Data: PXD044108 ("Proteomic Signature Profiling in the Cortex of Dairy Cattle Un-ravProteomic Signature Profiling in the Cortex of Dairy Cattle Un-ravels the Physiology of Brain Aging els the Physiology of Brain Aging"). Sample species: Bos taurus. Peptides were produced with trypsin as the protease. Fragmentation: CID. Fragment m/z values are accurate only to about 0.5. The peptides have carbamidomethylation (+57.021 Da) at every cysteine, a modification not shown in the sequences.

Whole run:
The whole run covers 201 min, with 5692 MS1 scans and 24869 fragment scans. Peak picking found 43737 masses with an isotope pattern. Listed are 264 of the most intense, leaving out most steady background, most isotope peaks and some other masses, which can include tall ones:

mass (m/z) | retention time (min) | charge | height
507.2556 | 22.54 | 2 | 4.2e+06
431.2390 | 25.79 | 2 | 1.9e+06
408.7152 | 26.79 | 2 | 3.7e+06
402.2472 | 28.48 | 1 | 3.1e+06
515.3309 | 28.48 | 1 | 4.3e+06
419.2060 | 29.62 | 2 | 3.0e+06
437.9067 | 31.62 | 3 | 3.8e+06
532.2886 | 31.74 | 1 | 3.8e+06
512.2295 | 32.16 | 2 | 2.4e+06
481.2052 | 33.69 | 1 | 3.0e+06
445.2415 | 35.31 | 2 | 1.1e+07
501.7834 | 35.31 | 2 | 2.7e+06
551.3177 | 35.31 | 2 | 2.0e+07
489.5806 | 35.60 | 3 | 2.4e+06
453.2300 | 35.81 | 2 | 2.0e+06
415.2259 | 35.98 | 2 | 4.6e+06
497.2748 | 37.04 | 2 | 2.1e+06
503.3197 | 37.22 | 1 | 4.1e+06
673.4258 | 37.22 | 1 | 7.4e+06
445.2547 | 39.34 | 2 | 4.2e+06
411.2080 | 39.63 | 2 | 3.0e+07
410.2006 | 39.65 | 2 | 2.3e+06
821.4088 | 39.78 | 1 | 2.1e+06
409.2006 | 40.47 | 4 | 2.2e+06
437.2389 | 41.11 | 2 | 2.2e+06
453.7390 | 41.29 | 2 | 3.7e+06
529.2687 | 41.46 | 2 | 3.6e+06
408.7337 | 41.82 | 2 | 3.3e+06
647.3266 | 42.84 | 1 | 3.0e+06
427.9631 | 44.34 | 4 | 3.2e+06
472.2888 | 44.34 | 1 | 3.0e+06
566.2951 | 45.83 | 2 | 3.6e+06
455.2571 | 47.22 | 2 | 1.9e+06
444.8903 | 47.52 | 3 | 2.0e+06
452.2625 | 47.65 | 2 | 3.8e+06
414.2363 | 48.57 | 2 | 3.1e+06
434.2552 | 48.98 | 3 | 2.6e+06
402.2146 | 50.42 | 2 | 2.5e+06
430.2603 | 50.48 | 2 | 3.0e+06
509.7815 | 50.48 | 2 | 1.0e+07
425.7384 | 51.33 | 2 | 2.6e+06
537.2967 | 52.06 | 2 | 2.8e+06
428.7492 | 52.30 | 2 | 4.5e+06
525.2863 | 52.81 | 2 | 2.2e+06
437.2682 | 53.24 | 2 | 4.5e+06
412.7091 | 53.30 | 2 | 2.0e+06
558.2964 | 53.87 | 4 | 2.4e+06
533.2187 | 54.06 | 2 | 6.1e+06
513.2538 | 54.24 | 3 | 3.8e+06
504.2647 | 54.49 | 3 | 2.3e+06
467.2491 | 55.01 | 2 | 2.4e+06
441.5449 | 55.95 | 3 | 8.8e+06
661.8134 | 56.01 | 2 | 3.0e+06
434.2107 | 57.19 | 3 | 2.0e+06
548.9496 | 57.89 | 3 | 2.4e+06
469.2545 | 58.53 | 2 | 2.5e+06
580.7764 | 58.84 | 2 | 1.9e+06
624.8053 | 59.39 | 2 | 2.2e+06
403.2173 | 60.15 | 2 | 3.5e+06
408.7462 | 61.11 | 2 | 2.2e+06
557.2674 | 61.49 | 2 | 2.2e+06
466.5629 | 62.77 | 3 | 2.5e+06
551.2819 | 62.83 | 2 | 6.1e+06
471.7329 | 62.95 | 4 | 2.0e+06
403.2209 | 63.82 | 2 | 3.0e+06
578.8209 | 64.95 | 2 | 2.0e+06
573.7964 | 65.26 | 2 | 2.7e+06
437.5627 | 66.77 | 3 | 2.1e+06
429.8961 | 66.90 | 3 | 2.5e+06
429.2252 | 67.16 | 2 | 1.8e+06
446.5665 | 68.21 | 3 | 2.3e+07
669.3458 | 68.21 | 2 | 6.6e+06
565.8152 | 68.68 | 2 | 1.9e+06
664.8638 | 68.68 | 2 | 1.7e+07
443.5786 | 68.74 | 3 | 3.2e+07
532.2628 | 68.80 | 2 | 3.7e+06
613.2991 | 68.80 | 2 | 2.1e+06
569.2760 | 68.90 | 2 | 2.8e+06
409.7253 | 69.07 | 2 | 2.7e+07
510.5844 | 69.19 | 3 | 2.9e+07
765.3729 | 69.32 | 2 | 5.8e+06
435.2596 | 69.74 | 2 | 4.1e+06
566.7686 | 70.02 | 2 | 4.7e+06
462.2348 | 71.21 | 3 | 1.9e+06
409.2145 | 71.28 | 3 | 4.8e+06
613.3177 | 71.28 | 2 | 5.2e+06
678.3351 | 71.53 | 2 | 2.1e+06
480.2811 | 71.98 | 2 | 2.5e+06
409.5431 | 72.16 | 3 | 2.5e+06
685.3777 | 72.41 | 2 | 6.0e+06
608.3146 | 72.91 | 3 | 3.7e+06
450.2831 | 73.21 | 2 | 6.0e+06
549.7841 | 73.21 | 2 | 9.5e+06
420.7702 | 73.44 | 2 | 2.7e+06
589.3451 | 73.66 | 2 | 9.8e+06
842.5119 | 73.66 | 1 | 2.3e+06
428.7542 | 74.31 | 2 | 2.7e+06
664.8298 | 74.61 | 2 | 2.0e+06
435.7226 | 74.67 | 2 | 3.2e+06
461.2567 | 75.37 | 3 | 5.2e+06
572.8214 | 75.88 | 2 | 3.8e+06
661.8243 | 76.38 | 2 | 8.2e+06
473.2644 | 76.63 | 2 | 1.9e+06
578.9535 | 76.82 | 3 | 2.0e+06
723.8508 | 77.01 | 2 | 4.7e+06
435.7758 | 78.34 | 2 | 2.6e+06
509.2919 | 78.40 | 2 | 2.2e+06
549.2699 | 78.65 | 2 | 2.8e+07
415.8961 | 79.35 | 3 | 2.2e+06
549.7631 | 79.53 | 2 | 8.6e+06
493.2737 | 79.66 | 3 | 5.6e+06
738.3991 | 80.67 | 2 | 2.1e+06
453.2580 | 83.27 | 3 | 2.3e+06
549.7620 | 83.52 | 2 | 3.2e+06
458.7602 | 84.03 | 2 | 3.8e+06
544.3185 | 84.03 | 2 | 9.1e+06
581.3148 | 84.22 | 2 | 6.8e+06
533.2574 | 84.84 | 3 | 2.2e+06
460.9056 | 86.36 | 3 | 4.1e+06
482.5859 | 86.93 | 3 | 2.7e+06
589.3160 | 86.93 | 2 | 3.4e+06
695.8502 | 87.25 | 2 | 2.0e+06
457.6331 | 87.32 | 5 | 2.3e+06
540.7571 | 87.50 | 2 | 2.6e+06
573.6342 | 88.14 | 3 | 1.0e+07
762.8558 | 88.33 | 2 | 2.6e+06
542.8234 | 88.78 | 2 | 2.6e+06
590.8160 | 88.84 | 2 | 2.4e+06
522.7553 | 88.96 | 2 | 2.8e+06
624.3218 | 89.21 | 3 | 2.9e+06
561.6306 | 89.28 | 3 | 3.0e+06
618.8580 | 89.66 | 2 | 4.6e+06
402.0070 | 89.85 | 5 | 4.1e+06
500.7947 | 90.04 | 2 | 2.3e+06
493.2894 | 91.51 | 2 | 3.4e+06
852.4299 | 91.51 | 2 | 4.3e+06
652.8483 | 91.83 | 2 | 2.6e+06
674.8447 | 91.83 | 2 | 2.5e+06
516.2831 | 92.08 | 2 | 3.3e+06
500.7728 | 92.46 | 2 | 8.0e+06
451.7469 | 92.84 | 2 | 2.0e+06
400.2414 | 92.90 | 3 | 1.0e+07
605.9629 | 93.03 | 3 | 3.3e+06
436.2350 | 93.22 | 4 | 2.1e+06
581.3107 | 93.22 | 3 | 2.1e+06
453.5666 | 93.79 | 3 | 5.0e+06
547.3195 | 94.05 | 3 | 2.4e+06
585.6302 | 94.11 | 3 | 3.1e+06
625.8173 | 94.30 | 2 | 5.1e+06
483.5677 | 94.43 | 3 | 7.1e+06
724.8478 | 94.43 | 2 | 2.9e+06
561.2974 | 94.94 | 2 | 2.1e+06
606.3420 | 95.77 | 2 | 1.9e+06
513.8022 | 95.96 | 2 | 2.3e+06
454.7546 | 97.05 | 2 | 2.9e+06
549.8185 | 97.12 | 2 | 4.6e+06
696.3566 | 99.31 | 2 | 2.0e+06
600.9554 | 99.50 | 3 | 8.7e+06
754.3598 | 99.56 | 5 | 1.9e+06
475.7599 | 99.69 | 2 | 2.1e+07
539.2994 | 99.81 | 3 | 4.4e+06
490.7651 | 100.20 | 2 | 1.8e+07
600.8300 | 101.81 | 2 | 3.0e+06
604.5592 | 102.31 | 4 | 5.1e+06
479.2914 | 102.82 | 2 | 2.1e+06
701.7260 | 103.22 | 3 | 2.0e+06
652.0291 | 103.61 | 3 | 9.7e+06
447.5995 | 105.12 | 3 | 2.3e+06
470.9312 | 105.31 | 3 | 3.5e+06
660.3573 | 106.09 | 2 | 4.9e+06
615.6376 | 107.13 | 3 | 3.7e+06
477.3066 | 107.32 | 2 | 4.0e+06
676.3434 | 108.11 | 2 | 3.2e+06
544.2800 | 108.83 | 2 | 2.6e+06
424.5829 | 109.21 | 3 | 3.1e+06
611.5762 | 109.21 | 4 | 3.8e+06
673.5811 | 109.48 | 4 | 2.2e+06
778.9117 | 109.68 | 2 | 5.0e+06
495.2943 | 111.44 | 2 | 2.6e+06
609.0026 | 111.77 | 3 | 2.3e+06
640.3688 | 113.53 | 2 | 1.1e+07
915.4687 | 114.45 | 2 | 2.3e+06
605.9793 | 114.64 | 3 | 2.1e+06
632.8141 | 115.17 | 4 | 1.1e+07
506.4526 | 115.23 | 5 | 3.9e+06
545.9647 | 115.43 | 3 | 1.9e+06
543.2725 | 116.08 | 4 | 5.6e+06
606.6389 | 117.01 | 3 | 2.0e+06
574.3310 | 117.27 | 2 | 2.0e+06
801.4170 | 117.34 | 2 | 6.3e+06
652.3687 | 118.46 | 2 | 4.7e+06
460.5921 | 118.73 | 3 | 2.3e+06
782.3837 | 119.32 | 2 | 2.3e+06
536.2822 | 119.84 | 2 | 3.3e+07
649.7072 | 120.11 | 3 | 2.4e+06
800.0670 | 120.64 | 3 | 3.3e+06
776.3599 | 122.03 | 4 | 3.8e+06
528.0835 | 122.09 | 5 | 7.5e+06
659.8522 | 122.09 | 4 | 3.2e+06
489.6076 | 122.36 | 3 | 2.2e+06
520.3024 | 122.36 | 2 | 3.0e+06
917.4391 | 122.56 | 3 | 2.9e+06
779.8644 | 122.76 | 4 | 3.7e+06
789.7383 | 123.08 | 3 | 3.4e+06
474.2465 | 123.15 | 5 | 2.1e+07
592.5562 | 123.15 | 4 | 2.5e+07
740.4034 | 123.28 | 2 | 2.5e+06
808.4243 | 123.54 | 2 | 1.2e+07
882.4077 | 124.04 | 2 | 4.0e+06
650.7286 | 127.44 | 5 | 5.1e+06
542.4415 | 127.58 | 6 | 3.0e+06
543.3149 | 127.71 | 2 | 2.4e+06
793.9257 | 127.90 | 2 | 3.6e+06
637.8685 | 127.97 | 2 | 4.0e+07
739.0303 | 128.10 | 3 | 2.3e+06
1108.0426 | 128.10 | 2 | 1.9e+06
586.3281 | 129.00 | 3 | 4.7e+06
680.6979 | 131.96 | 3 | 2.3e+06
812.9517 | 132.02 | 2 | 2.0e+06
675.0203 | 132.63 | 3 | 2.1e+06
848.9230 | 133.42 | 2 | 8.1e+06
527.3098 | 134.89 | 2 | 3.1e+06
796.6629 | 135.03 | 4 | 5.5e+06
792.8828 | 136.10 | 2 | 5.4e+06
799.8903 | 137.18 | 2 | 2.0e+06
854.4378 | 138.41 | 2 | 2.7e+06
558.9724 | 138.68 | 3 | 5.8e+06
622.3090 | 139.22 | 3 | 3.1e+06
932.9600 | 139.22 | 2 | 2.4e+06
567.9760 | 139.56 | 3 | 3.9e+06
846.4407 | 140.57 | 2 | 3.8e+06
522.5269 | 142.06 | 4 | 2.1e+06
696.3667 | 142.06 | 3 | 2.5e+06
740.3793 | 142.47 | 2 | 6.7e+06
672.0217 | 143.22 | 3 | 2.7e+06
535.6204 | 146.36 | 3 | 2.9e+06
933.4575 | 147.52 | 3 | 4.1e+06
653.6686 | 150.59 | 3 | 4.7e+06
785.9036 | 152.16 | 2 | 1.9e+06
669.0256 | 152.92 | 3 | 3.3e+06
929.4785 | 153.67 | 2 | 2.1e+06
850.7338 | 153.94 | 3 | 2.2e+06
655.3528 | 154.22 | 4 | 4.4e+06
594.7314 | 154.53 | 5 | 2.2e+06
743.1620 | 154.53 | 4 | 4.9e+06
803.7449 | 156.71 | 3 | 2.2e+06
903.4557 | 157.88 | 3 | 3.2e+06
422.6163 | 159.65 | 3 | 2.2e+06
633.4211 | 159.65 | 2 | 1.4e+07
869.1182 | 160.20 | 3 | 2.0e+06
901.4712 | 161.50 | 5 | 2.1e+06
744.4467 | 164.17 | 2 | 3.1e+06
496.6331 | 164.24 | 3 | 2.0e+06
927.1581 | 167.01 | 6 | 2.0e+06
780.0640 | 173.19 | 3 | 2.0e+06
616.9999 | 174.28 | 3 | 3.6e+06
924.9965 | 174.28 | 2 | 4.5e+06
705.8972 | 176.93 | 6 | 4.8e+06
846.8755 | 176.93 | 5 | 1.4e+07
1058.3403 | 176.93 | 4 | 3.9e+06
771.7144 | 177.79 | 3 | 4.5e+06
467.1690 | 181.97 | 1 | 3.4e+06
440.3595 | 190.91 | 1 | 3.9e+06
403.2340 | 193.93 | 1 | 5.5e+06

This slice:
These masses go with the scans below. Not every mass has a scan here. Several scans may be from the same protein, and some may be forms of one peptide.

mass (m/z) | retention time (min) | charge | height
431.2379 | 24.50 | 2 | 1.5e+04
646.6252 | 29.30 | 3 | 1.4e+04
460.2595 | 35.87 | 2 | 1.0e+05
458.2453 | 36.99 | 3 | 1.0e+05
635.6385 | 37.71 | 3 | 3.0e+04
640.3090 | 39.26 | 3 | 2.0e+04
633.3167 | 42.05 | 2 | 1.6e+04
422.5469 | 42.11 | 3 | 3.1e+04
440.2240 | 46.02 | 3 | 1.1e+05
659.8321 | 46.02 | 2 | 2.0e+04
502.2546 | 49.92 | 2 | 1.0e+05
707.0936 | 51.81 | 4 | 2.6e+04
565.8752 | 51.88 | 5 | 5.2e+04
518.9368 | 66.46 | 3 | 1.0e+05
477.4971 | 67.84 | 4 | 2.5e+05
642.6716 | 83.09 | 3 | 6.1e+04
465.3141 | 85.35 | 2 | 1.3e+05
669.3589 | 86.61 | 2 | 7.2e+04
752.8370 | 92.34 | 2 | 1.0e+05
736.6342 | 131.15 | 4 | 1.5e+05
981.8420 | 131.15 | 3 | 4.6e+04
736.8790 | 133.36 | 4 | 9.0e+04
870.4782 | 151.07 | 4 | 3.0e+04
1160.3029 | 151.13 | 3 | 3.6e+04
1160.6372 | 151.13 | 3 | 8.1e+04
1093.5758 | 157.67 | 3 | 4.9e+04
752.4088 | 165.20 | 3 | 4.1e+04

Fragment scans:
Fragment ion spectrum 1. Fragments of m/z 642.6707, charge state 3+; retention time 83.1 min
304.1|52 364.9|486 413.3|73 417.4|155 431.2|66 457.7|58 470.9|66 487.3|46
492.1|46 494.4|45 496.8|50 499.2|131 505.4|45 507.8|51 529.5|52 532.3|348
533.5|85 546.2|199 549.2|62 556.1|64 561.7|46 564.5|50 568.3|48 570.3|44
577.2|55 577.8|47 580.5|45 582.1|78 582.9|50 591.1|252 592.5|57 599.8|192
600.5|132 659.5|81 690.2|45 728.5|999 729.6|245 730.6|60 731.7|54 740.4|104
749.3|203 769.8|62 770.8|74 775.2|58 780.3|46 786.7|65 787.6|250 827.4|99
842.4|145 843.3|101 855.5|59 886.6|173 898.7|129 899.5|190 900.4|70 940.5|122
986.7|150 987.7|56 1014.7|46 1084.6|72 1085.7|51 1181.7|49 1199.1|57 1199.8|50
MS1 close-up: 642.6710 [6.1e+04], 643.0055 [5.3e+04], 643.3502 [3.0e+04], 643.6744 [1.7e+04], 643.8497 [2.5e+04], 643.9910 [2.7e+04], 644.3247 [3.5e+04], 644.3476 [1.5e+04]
Best match: LKTSPNEGLSGNPVDIER (99%)
Source protein: Calcium-transporting ATPase (ATP2B1, A0A3Q1ND98)
Peaks accounted for: {"y2": 304.1, "y6^2+": 364.9, "b4-17": 413.3, "y3": 417.4, "b9^2+": 470.9, "y4": 532.3, "y4 iso1": 533.5, "b12-18^2+": 591.1, "b12^2+": 599.8, "y6": 728.5, "y6 iso1": 729.6, "y14^2+": 749.3, "b8": 827.4, "y7": 842.4, "y8": 899.5, "y8 iso1": 900.4, "b9": 940.5, "y9": 986.7, "y9 iso1": 987.7, "b11": 1084.6, "b11 iso1": 1085.7}

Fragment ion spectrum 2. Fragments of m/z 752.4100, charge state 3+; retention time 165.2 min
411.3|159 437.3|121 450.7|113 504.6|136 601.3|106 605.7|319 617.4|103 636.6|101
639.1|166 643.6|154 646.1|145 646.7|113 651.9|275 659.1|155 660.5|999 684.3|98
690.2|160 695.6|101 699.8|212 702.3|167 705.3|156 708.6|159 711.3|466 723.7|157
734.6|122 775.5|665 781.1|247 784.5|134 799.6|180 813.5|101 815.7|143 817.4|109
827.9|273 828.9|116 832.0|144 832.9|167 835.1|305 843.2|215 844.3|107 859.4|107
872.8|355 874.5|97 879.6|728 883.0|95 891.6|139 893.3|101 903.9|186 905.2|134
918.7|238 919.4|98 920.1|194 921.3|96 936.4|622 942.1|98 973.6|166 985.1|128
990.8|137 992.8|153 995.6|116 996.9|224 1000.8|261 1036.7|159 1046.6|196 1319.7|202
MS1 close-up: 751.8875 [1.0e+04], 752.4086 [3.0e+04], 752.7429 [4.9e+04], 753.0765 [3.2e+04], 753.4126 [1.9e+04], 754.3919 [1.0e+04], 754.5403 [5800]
Best match: LVGLESFSLAFASVQKQ(+0.98)ATEK picked at isotope +1 (15%) / LVGLESFSLAFASVQKQATEK picked at isotope +2 (10%) / QPVGVAAVITPWNFPSAMITR (10%)
Source protein: UTP20 small subunit processome component (UTP20, E1BGE2), if the peptide is right
Peaks accounted for, taking the likeliest candidate: {"y6": 705.3, "y13^2+ or b14^2+": 711.3, "b15^2+": 775.5, "b17^2+": 903.9, "y17^2+": 936.4}

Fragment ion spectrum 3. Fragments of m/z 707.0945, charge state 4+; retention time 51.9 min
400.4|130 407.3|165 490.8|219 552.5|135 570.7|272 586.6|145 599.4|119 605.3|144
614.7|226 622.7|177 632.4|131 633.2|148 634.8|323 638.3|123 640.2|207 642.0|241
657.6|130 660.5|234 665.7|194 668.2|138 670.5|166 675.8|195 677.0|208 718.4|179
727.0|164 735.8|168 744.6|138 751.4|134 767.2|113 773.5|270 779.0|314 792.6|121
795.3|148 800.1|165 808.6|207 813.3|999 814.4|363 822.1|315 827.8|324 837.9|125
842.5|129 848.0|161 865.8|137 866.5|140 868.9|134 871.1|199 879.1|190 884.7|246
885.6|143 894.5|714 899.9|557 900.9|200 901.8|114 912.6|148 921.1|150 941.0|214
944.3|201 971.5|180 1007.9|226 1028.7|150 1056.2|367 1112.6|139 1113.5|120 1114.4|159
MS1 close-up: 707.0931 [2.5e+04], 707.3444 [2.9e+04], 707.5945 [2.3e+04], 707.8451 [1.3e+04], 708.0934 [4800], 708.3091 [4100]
Best match: KSEEQIGETHETTKLETAPESHSEK (99%)
Source protein: Ankyrin 2 (ANK2, A0AAA9T728)
Peaks accounted for: {"b11^2+": 634.8, "b13^2+": 735.8, "y7-18": 795.3, "b14^2+": 800.1, "y7": 813.3, "y7 iso1": 814.4, "y22^3+": 827.8, "y24^3+": 899.9, "b16^2+": 921.1, "b17^2+": 971.5, "y19^2+": 1056.2, "y20^2+": 1112.6, "y10": 1114.4}

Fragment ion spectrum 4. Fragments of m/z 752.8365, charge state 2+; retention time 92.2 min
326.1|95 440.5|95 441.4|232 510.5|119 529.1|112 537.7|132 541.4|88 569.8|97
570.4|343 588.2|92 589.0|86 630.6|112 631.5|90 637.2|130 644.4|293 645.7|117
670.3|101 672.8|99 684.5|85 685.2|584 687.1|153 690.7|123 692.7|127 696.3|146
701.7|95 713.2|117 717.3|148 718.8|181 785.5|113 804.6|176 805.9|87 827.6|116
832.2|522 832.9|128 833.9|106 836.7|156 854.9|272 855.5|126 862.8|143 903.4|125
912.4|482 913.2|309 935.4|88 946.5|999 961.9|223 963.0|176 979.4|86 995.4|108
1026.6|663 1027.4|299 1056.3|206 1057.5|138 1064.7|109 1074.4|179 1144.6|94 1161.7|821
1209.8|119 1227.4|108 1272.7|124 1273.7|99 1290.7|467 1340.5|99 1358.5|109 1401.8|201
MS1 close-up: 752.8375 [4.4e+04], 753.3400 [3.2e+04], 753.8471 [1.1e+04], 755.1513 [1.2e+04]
Best match: LTESQNFDEYMK (99%)
Source protein: Fatty acid-binding protein, brain (FABP7, Q09139)
Peaks accounted for: {"y3": 441.4, "b5-18": 541.4, "y4": 570.4, "y5": 685.2, "y6": 832.2, "b8": 935.4, "y7": 946.5, "b9": 1064.7, "y8": 1074.4, "y9-17": 1144.6, "y9": 1161.7, "b10": 1227.4, "y10": 1290.7, "b11-18": 1340.5, "b11": 1358.5}

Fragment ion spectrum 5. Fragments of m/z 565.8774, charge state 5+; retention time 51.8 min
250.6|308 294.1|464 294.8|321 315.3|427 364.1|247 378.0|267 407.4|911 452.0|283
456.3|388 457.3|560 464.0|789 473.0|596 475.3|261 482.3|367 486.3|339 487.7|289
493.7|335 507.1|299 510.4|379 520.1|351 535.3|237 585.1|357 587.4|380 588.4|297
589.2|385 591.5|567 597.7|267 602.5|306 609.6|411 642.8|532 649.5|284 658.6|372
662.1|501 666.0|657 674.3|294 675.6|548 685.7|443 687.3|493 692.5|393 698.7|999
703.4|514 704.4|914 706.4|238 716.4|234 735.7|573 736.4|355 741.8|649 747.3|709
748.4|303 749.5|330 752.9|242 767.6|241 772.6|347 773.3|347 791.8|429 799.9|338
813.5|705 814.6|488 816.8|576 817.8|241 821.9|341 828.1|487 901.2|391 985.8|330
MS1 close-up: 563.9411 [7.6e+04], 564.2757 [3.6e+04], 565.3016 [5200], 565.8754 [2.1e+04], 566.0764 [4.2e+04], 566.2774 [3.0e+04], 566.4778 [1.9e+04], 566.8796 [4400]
Best match: KSEEQIGETHETTKLETAPESHSEK (99%)
Source protein: Ankyrin 2 (ANK2, A0AAA9T728)
Peaks accounted for: {"y5": 587.4, "b12^2+ or y18^3+": 685.7, "y6": 716.4, "b14^2+": 799.9, "y7": 813.5}

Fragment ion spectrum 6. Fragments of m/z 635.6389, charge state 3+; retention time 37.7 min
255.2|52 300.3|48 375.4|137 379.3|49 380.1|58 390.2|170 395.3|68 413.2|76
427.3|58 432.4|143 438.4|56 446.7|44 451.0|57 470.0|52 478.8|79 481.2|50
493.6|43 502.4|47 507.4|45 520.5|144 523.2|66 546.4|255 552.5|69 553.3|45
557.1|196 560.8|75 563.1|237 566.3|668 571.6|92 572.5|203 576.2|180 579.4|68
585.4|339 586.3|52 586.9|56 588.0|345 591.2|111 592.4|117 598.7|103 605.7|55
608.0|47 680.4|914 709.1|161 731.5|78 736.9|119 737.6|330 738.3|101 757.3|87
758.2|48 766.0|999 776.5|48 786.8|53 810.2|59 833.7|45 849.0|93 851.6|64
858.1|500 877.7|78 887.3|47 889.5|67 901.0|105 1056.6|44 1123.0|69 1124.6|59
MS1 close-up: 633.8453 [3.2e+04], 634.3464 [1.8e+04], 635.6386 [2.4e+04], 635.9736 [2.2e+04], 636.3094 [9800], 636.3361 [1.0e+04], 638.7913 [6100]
Best match: KGPGPGGPGGAGGARGGAGGGPSGD (90%)
Source protein: Neurogranin (NRGN, P35722)
Peaks accounted for: {"y4": 375.4, "y5": 432.4, "y7": 546.4, "y15^2+": 572.5, "b15^2+": 588.0, "b18^2+": 680.4, "b19^2+": 709.1, "y10": 731.5, "b20^2+": 737.6, "b21-18^2+": 757.3, "b21^2+": 766.0, "b11": 833.7, "b23-18^2+": 849.0, "b23^2+": 858.1}

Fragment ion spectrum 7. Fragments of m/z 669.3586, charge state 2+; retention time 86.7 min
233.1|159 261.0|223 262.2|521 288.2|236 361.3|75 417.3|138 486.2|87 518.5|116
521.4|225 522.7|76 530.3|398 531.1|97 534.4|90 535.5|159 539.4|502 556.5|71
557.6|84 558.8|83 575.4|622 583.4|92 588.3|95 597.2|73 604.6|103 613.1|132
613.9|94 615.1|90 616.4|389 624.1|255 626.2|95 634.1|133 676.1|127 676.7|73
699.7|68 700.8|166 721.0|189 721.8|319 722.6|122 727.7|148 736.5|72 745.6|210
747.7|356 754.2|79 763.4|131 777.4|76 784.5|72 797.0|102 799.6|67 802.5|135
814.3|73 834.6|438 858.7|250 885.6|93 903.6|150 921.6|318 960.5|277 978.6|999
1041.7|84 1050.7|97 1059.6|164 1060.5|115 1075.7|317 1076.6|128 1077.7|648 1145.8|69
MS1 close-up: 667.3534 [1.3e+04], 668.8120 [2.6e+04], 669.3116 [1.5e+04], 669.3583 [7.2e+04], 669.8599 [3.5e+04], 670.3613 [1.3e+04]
Best match: IFVGSSATGTELR (99%)
Source protein: a variant or close relative of Synaptotagmin-1 (SYT1, P48018)
Peaks accounted for: {"y2": 288.2, "y3 or b4": 417.3, "y4": 518.5, "y11^2+": 539.4, "y5": 575.4, "y12^2+": 613.1, "b8-18": 745.6, "y7": 747.7, "b8": 763.4, "b9-18": 802.5, "y8": 834.6, "b10-18 or y9-18": 903.6, "y9": 921.6, "y10-18": 960.5, "y10": 978.6, "b11": 1050.7, "y11-18": 1059.6, "y11-18 iso1": 1060.5, "y11": 1077.7, "b12-18": 1145.8}

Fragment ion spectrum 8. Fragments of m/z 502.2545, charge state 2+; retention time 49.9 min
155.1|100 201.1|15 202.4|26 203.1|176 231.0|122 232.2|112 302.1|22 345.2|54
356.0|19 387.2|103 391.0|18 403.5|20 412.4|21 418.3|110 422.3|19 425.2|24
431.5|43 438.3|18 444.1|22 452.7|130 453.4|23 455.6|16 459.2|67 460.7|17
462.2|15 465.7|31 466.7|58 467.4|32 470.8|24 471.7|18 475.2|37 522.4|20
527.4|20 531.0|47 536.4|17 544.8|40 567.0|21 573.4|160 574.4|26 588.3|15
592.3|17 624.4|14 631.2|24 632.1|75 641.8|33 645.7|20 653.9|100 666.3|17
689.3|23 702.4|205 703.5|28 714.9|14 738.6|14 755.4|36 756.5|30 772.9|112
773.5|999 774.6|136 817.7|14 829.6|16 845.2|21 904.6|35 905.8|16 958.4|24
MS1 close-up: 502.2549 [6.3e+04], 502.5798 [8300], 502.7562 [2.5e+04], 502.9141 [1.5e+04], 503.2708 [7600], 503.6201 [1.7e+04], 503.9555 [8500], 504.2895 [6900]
Best match: VMAENNLGR (99%)
Source protein: Neuronal cell adhesion molecule (NRCAM, A0A3Q1M3L7)
Peaks accounted for: {"a2": 203.1, "b2": 231.0, "b3": 302.1, "y3": 345.2, "y7^2+": 387.2, "y8^2+": 452.7, "y4": 459.2, "y5": 573.4, "y5 iso1": 574.4, "y6": 702.4, "y6 iso1": 703.5, "y7": 773.5, "y7 iso1": 774.6}

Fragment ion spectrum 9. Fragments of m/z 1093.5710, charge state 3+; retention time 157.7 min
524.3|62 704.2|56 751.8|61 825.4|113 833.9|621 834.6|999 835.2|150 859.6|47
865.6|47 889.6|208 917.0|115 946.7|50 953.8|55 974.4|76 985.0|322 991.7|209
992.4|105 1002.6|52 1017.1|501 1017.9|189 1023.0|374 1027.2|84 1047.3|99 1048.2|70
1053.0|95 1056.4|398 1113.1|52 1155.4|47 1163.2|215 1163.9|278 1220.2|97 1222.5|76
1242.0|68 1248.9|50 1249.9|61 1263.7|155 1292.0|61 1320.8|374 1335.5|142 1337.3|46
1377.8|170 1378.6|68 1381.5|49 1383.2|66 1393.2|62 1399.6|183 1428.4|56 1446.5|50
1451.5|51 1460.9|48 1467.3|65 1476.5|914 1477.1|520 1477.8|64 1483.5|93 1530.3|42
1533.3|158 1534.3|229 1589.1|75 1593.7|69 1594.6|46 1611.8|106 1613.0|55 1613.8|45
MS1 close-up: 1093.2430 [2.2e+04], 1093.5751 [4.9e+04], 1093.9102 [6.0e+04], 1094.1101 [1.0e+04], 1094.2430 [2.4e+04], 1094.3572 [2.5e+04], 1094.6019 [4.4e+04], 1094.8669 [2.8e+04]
Best match: IVNPTLDSLTLEWEPPSHPN(+0.98)GILTEYTLK (75%)
Source protein: Neuronal cell adhesion molecule (NRCAM, A0A3Q1M3L7), if the peptide is right
Peaks accounted for: {"y4": 524.3, "y15-18^2+": 825.4, "y15^2+": 834.6, "y26^3+": 985.0, "y27^3+": 1023.0, "y18^2+": 1056.4, "y20^2+": 1163.9, "y21^2+": 1220.2, "y23^2+": 1320.8, "y24^2+": 1377.8, "y25^2+": 1428.4, "y26^2+": 1476.5, "y27^2+": 1534.3, "b14": 1611.8, "b14 iso1": 1613.0}

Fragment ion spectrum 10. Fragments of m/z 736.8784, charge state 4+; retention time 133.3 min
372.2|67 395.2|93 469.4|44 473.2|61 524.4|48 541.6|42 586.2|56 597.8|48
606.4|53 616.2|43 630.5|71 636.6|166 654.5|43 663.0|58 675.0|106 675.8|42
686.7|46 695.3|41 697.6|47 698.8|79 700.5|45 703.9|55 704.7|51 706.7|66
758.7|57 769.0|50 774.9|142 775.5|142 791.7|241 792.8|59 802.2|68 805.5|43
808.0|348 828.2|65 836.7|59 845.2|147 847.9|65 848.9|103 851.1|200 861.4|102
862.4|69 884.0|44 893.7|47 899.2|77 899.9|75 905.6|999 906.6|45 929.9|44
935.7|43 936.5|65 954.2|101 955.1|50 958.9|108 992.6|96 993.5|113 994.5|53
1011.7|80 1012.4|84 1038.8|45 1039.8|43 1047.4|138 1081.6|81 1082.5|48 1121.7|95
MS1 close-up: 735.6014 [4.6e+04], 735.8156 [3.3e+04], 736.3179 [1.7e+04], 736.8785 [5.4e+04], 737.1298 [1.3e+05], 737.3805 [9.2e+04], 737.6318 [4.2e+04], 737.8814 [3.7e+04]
Best match: CAYEVTQAN(+0.98)GKWEVLIGSTHILTPQK (95%)
Source protein: Syntaxin-binding protein 1 (STXBP1, P61763)
Peaks accounted for: {"y3": 372.2, "b3": 395.2, "y4": 473.2, "y5": 586.2, "y17^3+": 636.6, "y18^3+": 675.0, "y21^3+": 774.9, "y22^3+": 808.0, "y23^3+": 851.1, "y15^2+": 861.4, "y24^3+": 905.6, "y17^2+": 954.2, "y18^2+": 1011.7, "y19^2+": 1047.4, "y10": 1081.6, "y10 iso1": 1082.5}

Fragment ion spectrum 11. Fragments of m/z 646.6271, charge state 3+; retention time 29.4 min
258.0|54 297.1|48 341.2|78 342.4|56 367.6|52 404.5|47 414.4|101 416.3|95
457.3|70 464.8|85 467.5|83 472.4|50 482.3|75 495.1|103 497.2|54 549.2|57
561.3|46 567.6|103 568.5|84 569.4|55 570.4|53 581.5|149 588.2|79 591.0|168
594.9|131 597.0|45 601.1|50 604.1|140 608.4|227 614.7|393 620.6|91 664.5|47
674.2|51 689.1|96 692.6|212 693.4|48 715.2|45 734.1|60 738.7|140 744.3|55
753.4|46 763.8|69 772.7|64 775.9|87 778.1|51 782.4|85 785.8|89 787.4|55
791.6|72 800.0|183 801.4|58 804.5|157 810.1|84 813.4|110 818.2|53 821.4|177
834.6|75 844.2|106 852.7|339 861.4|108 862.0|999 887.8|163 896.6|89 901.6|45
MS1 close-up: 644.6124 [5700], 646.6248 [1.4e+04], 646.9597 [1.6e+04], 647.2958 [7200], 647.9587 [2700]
Best match: SESEGKDAPSEETQSTQK (99%)
Source protein: Ankyrin 2 (ANK2, A0AAA9T728)
Peaks accounted for: {"b10^2+": 495.1, "b12-18^2+": 614.7, "y6": 692.6, "y6 iso1": 693.4, "b14^2+": 738.7, "b8-17": 787.4, "b8 or y7-17": 804.5, "y7": 821.4, "y16-18^2+": 852.7, "y16^2+": 861.4, "b17^2+": 896.6, "b9": 901.6}

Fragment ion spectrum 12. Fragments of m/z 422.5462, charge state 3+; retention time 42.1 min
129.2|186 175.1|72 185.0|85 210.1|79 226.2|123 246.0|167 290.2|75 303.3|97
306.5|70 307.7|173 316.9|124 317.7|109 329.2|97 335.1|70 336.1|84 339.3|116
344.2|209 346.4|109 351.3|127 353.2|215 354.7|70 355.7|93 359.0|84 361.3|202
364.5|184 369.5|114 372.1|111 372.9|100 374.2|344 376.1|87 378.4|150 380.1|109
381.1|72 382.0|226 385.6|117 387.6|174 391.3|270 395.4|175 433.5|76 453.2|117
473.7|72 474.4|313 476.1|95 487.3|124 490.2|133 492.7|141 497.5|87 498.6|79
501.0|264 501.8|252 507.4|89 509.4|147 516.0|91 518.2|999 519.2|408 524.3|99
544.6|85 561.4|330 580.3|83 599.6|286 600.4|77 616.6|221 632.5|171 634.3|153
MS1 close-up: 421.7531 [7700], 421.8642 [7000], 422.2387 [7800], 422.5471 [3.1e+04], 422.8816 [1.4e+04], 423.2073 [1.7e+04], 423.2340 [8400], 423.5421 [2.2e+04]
Best match: SKSESDASLDVK (98%)
Source protein: Ankyrin 2 (ANK2, A0AAA9T728)
Peaks accounted for: {"y1-18": 129.2, "b3": 303.3, "y6^2+": 316.9, "y3-17 or b7-18^2+": 344.2, "b7^2+": 353.2, "y3": 361.3, "y7^2+": 374.2, "y4": 474.4, "y5": 561.4, "y6": 632.5, "b6": 634.3}

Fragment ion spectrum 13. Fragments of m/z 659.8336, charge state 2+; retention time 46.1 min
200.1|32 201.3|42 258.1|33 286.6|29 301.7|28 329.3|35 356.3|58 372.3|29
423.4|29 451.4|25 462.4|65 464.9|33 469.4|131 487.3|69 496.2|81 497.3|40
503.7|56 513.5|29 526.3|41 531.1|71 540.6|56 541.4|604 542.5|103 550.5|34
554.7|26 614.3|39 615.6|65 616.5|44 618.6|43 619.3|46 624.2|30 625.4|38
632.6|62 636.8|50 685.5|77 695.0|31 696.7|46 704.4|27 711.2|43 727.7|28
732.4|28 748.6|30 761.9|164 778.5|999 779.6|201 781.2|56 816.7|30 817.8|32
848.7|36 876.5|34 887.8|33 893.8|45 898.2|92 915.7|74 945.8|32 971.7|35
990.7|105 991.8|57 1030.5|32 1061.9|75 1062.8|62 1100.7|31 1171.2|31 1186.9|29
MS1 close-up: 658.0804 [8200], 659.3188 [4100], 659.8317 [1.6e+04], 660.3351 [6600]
Best match: TRAPDGSMVTQR (99%)
Source protein: Pyridoxal kinase (PDXK, Q0II59)
Peaks accounted for: {"b3": 329.3, "y9^2+": 496.2, "y4": 503.7, "a5": 513.5, "b5": 541.4, "b5 iso1": 542.5, "b7": 685.5, "y7": 778.5, "y7 iso1": 779.6, "b8": 816.7, "y8-17": 876.5, "b9": 915.7, "y9": 990.7, "y9 iso1": 991.8}

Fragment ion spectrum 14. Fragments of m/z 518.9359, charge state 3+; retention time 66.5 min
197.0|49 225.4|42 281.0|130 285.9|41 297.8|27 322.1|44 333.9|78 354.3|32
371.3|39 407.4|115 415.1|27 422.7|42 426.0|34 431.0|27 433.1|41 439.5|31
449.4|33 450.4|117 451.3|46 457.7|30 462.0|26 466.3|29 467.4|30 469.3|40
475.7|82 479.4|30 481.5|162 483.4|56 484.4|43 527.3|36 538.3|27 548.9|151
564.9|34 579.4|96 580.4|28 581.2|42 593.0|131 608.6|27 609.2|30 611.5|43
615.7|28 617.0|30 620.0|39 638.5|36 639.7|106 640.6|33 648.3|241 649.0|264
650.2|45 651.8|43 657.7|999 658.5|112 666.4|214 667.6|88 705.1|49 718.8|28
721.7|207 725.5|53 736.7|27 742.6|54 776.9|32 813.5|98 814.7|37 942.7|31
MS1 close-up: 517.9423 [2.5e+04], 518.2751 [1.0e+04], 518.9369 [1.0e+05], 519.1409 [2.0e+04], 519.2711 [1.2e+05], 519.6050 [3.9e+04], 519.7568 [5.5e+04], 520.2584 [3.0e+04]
Best match: LKENQEFSEFRK (99%)
Source protein: Glioblastoma amplified sequence (NIPSNAP2, Q3SWX4)
Peaks accounted for: {"b3-17": 354.3, "b3": 371.3, "y6^2+": 407.4, "y3": 450.4, "y3 iso1": 451.3, "y11^3+": 481.5, "y4": 579.4, "y4 iso1": 580.4, "y9^2+": 593.0, "y10-18^2+ or y5-18": 648.3, "y10^2+": 657.7, "y5": 666.4, "y11^2+": 721.7, "b6": 742.6, "y6": 813.5, "y6 iso1": 814.7}

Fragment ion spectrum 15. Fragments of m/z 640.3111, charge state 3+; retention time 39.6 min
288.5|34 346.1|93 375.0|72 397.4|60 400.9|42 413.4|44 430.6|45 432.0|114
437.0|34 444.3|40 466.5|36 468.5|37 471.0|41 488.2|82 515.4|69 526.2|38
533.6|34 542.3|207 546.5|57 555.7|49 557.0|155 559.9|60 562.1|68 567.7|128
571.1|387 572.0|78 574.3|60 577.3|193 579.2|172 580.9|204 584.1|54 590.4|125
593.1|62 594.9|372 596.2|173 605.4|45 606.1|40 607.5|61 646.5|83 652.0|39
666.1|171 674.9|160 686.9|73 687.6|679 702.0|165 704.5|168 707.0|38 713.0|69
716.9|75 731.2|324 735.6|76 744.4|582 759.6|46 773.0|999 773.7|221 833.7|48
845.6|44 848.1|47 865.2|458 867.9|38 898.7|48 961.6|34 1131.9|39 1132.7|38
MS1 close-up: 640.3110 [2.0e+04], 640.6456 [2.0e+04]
Best match: unassigned

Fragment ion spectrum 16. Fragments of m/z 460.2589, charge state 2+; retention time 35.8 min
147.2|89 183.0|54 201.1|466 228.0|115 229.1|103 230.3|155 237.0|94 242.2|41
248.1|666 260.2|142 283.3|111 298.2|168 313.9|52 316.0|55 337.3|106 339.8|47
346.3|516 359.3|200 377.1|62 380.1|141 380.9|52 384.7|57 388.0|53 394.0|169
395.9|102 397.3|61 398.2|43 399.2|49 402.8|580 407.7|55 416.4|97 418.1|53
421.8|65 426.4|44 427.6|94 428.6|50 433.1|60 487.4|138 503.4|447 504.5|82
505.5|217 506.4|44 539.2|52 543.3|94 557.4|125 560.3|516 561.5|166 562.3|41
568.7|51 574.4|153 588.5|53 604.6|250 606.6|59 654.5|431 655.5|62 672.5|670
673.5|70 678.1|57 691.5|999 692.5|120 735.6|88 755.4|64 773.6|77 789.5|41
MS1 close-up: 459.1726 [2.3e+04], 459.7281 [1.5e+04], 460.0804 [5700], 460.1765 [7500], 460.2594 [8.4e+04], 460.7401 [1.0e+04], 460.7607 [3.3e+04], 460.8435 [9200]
Best match: DLSVKETK (99%)
Source protein: Parvalbumin alpha (PVALB, Q0VCG3)
Peaks accounted for: {"y1": 147.2, "a2": 201.1, "y2-18": 230.3, "y2": 248.1, "b3-18": 298.2, "y6^2+": 346.3, "y3-18": 359.3, "b4-18": 397.3, "y7^2+": 402.8, "y4-18": 487.4, "y4": 505.5, "y4 iso1": 506.4, "b5": 543.3, "y5": 604.6, "b6-18": 654.5, "b6": 672.5, "y6": 691.5, "y6 iso1": 692.5, "b7-18": 755.4, "b7": 773.6}

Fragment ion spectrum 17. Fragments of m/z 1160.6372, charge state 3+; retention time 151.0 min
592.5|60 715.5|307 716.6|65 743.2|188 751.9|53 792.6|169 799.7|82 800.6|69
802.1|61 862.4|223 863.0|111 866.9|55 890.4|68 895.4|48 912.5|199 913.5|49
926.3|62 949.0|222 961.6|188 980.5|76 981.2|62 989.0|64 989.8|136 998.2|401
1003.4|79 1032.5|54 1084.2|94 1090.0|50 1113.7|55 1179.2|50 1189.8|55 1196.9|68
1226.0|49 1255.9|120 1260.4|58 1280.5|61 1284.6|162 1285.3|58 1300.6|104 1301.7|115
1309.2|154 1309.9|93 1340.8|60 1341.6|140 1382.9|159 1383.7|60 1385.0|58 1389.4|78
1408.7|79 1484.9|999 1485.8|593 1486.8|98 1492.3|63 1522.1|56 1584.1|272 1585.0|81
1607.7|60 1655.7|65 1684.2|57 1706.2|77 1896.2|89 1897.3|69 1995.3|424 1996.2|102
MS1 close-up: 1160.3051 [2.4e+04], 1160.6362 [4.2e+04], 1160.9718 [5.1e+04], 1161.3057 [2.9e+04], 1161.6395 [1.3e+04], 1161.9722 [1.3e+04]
Best match: IKQDSNLIGPEGGVLSSTVVPQVQAVFPEGALTK picked at isotope +1 (90%)
Source protein: Ankyrin 2 (ANK2, A0AAA9T728)
Peaks accounted for: {"y7": 715.5, "y7 iso1": 716.6, "y14^2+": 743.2, "y15^2+": 792.6, "b7": 799.7, "y8": 862.4, "b8": 912.5, "b8 iso1": 913.5, "y9": 961.6, "b20^2+": 998.2, "y10": 1032.5, "y25^2+": 1255.9, "y26^2+": 1284.6, "b26-18^2+": 1300.6, "b26^2+": 1309.2, "y27^2+": 1340.8, "b27^2+": 1382.9, "b14": 1408.7, "y14": 1484.9, "y14 iso1": 1485.8, "b15": 1522.1, "y15": 1584.1, "y15 iso1": 1585.0, "b19": 1896.2, "b19 iso1": 1897.3, "b20": 1995.3, "b20 iso1": 1996.2}

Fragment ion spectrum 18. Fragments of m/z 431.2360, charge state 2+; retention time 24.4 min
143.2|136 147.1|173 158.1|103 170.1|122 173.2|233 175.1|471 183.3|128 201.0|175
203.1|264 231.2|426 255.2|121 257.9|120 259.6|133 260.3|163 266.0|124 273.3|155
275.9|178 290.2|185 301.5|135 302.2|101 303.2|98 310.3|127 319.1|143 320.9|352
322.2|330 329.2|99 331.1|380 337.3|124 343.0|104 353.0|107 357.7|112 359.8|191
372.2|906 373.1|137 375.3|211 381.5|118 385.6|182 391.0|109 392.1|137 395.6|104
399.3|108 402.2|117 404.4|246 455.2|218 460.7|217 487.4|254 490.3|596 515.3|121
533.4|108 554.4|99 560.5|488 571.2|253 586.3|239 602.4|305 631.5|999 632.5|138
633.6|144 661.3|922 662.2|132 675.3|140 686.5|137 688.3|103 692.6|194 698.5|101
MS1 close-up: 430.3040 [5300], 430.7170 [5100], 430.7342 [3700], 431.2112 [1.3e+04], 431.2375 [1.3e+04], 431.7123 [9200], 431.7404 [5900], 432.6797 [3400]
Best match: not identified

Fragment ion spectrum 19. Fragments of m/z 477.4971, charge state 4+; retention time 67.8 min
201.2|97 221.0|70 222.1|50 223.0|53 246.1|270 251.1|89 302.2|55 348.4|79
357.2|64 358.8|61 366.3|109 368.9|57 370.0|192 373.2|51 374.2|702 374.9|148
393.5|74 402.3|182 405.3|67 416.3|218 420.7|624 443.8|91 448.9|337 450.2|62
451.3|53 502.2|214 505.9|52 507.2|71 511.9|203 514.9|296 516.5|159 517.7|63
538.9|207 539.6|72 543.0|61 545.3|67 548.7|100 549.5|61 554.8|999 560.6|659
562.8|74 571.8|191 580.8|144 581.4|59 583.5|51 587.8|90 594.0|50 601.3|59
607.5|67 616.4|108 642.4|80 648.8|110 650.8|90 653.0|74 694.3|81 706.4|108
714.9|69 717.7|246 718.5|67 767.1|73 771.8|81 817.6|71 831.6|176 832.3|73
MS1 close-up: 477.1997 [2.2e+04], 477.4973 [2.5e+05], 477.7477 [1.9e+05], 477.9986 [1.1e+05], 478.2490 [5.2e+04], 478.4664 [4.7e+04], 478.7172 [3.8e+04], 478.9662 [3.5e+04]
Best match: DLHIQSHISETRDEVK (99%)
Source protein: Guanine deaminase (GDA, A0AAA9S969)
Peaks accounted for: {"a2": 201.2, "y2": 246.1, "y3-18": 357.2, "b3": 366.3, "y6^2+": 374.2, "b7^2+": 416.3, "b13^3+": 511.9, "y13^3+": 514.9, "b9^2+": 516.5, "y9^2+": 538.9, "b14^3+": 554.8, "y14^3+": 560.6, "b10-18^2+": 571.8, "b10^2+": 580.8, "b15^3+": 587.8, "y11^2+": 650.8, "b6": 694.3, "y12^2+": 714.9, "b13^2+": 767.1, "y13^2+": 771.8, "b14^2+ or b7": 831.6}

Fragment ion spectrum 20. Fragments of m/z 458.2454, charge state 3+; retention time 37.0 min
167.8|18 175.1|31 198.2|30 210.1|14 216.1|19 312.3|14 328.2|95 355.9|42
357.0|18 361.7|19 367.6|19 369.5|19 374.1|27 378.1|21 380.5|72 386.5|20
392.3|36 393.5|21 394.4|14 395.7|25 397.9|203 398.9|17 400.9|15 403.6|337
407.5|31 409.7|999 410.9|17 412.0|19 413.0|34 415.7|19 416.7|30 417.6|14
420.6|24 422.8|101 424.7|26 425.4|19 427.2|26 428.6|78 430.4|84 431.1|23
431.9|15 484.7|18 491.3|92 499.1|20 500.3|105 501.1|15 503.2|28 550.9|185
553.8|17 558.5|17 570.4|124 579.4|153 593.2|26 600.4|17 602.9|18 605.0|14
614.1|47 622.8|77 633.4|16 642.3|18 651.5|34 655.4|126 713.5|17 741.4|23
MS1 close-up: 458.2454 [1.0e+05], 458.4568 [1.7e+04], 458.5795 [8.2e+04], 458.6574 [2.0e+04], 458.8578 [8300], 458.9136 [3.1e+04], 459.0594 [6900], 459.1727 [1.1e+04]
Best match: AGSGTESKPQAAIR (99%)
Source protein: Ankyrin 2 (ANK2, A0AAA9T728)
Peaks accounted for: {"y1": 175.1, "b3-18": 198.2, "y6^2+ or y9-18^3+": 328.2, "b5": 374.1, "y7^2+": 392.3, "y12-18^3+": 409.7, "y4": 430.4, "y9-18^2+": 491.3, "y9^2+": 500.3, "b6": 503.2, "y10^2+": 550.9, "y11-18^2+": 570.4, "y11^2+": 579.4, "y12^2+": 622.8, "y13^2+": 651.5, "y6": 655.4}

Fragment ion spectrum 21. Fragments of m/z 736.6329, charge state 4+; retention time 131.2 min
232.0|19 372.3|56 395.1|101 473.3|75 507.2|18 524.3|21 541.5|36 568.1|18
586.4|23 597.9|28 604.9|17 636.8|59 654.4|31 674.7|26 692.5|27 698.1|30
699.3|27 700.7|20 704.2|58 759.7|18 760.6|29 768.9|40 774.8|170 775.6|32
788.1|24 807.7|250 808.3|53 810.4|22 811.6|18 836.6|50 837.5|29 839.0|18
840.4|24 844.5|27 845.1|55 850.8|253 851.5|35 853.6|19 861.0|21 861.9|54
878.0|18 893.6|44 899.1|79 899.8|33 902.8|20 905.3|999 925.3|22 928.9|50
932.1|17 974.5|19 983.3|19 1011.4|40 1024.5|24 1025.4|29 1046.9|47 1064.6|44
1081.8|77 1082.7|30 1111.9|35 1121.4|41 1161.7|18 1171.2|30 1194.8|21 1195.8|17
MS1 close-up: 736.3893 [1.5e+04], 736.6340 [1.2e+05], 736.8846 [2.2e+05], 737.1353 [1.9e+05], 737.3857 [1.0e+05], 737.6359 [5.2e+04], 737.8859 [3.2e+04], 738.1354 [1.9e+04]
Relative to scan 10, this peptide measures about 0.98 Da lighter. The peaks in common include scan 10's b3, y3, y4, y5, y21^3+, y22^3+, y23^3+ and y24^3+.
Best match: CAYEVTQANGKWEVLIGSTHILTPQK (99%)
Source protein: Syntaxin-binding protein 1 (STXBP1, P61763)
Peaks accounted for: {"y3": 372.3, "b3": 395.1, "y4": 473.3, "b4": 524.3, "y10^2+": 541.5, "y5": 586.4, "y11^2+": 597.9, "y21^3+": 774.8, "y22^3+": 807.7, "y7": 836.6, "y7 iso1": 837.5, "y23^3+": 850.8, "y24^3+": 905.3, "y9": 1024.5, "y11": 1194.8, "y11 iso1": 1195.8}

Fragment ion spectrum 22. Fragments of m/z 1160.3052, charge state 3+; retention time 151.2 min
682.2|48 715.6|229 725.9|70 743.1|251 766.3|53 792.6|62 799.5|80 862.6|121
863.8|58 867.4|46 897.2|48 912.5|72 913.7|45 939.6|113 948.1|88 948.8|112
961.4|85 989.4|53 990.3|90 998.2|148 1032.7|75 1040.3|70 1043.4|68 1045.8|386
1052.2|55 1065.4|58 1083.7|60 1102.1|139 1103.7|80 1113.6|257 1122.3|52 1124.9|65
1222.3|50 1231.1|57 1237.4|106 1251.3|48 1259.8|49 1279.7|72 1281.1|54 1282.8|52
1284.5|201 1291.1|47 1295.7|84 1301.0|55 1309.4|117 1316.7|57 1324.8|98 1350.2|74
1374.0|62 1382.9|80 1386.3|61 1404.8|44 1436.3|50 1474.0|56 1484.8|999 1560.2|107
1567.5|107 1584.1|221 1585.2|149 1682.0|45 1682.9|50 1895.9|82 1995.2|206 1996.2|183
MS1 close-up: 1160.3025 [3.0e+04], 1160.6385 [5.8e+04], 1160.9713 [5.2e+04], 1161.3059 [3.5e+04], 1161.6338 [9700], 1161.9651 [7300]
Best match: IKQDSNLIGPEGGVLSSTVVPQVQAVFPEGALTK (90%)
Source protein: Ankyrin 2 (ANK2, A0AAA9T728)
Peaks accounted for: {"y7": 715.6, "y14^2+": 743.1, "y15^2+": 792.6, "b7": 799.5, "y8": 862.6, "y8 iso1": 863.8, "b8": 912.5, "b8 iso1": 913.7, "b19-18^2+": 939.6, "b19^2+": 948.8, "y9": 961.4, "b20^2+": 998.2, "y10": 1032.7, "b22-18^2+ or b22-17^2+": 1102.1, "y26^2+": 1284.5, "b26^2+": 1309.4, "b27-18^2+": 1374.0, "b27^2+": 1382.9, "y14": 1484.8, "b31^2+": 1560.2, "y15": 1584.1, "y15 iso1": 1585.2, "b19": 1895.9, "b20": 1995.2, "b20 iso1": 1996.2}

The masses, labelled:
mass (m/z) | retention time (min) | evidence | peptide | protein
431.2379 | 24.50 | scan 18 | not assigned | -
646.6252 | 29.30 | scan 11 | SESEGKDAPSEETQSTQK | ANK2
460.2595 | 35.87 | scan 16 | DLSVKETK | PVALB
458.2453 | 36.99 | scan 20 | AGSGTESKPQAAIR | ANK2
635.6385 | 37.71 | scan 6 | KGPGPGGPGGAGGARGGAGGGPSGD | NRGN
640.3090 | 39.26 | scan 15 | not assigned | -
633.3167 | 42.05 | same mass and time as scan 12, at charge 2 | SKSESDASLDVK | ANK2
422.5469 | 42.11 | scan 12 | SKSESDASLDVK | ANK2
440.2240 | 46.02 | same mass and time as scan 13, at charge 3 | TRAPDGSMVTQR | PDXK
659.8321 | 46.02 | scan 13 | TRAPDGSMVTQR | PDXK
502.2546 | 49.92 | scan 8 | VMAENNLGR | NRCAM
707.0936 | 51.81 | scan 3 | KSEEQIGETHETTKLETAPESHSEK | ANK2
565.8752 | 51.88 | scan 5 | KSEEQIGETHETTKLETAPESHSEK | ANK2
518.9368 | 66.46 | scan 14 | LKENQEFSEFRK | NIPSNAP2
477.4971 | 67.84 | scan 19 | DLHIQSHISETRDEVK | GDA
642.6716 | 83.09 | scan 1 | LKTSPNEGLSGNPVDIER | ATP2B1
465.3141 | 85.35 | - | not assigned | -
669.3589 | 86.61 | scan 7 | IFVGSSATGTELR | a variant or close relative of SYT1
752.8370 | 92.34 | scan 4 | LTESQNFDEYMK | FABP7
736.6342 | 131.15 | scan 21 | CAYEVTQANGKWEVLIGSTHILTPQK | STXBP1
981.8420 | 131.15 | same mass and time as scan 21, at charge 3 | CAYEVTQANGKWEVLIGSTHILTPQK | STXBP1
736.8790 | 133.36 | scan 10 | CAYEVTQAN(+0.98)GKWEVLIGSTHILTPQK | STXBP1
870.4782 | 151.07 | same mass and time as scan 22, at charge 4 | IKQDSNLIGPEGGVLSSTVVPQVQAVFPEGALTK | ANK2
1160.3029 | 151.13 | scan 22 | IKQDSNLIGPEGGVLSSTVVPQVQAVFPEGALTK | ANK2
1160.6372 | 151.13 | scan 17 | IKQDSNLIGPEGGVLSSTVVPQVQAVFPEGALTK picked at isotope +1 | ANK2
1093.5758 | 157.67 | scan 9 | IVNPTLDSLTLEWEPPSHPN(+0.98)GILTEYTLK (uncertain) | NRCAM, if the peptide is right
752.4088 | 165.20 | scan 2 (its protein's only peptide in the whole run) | LVGLESFSLAFASVQKQ(+0.98)ATEK picked at isotope +1 (only a guess) | UTP20, if the peptide is right (rests on one peptide)

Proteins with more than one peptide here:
- Scans 3, 5, 11, 12, 17, 20 and 22: 5 peptides of Ankyrin 2 (ANK2, A0AAA9T728). These scans cover residues 1204-1237, 1722-1739, 2301-2325, 2441-2454 and 3433-3444 of its 4179 residues.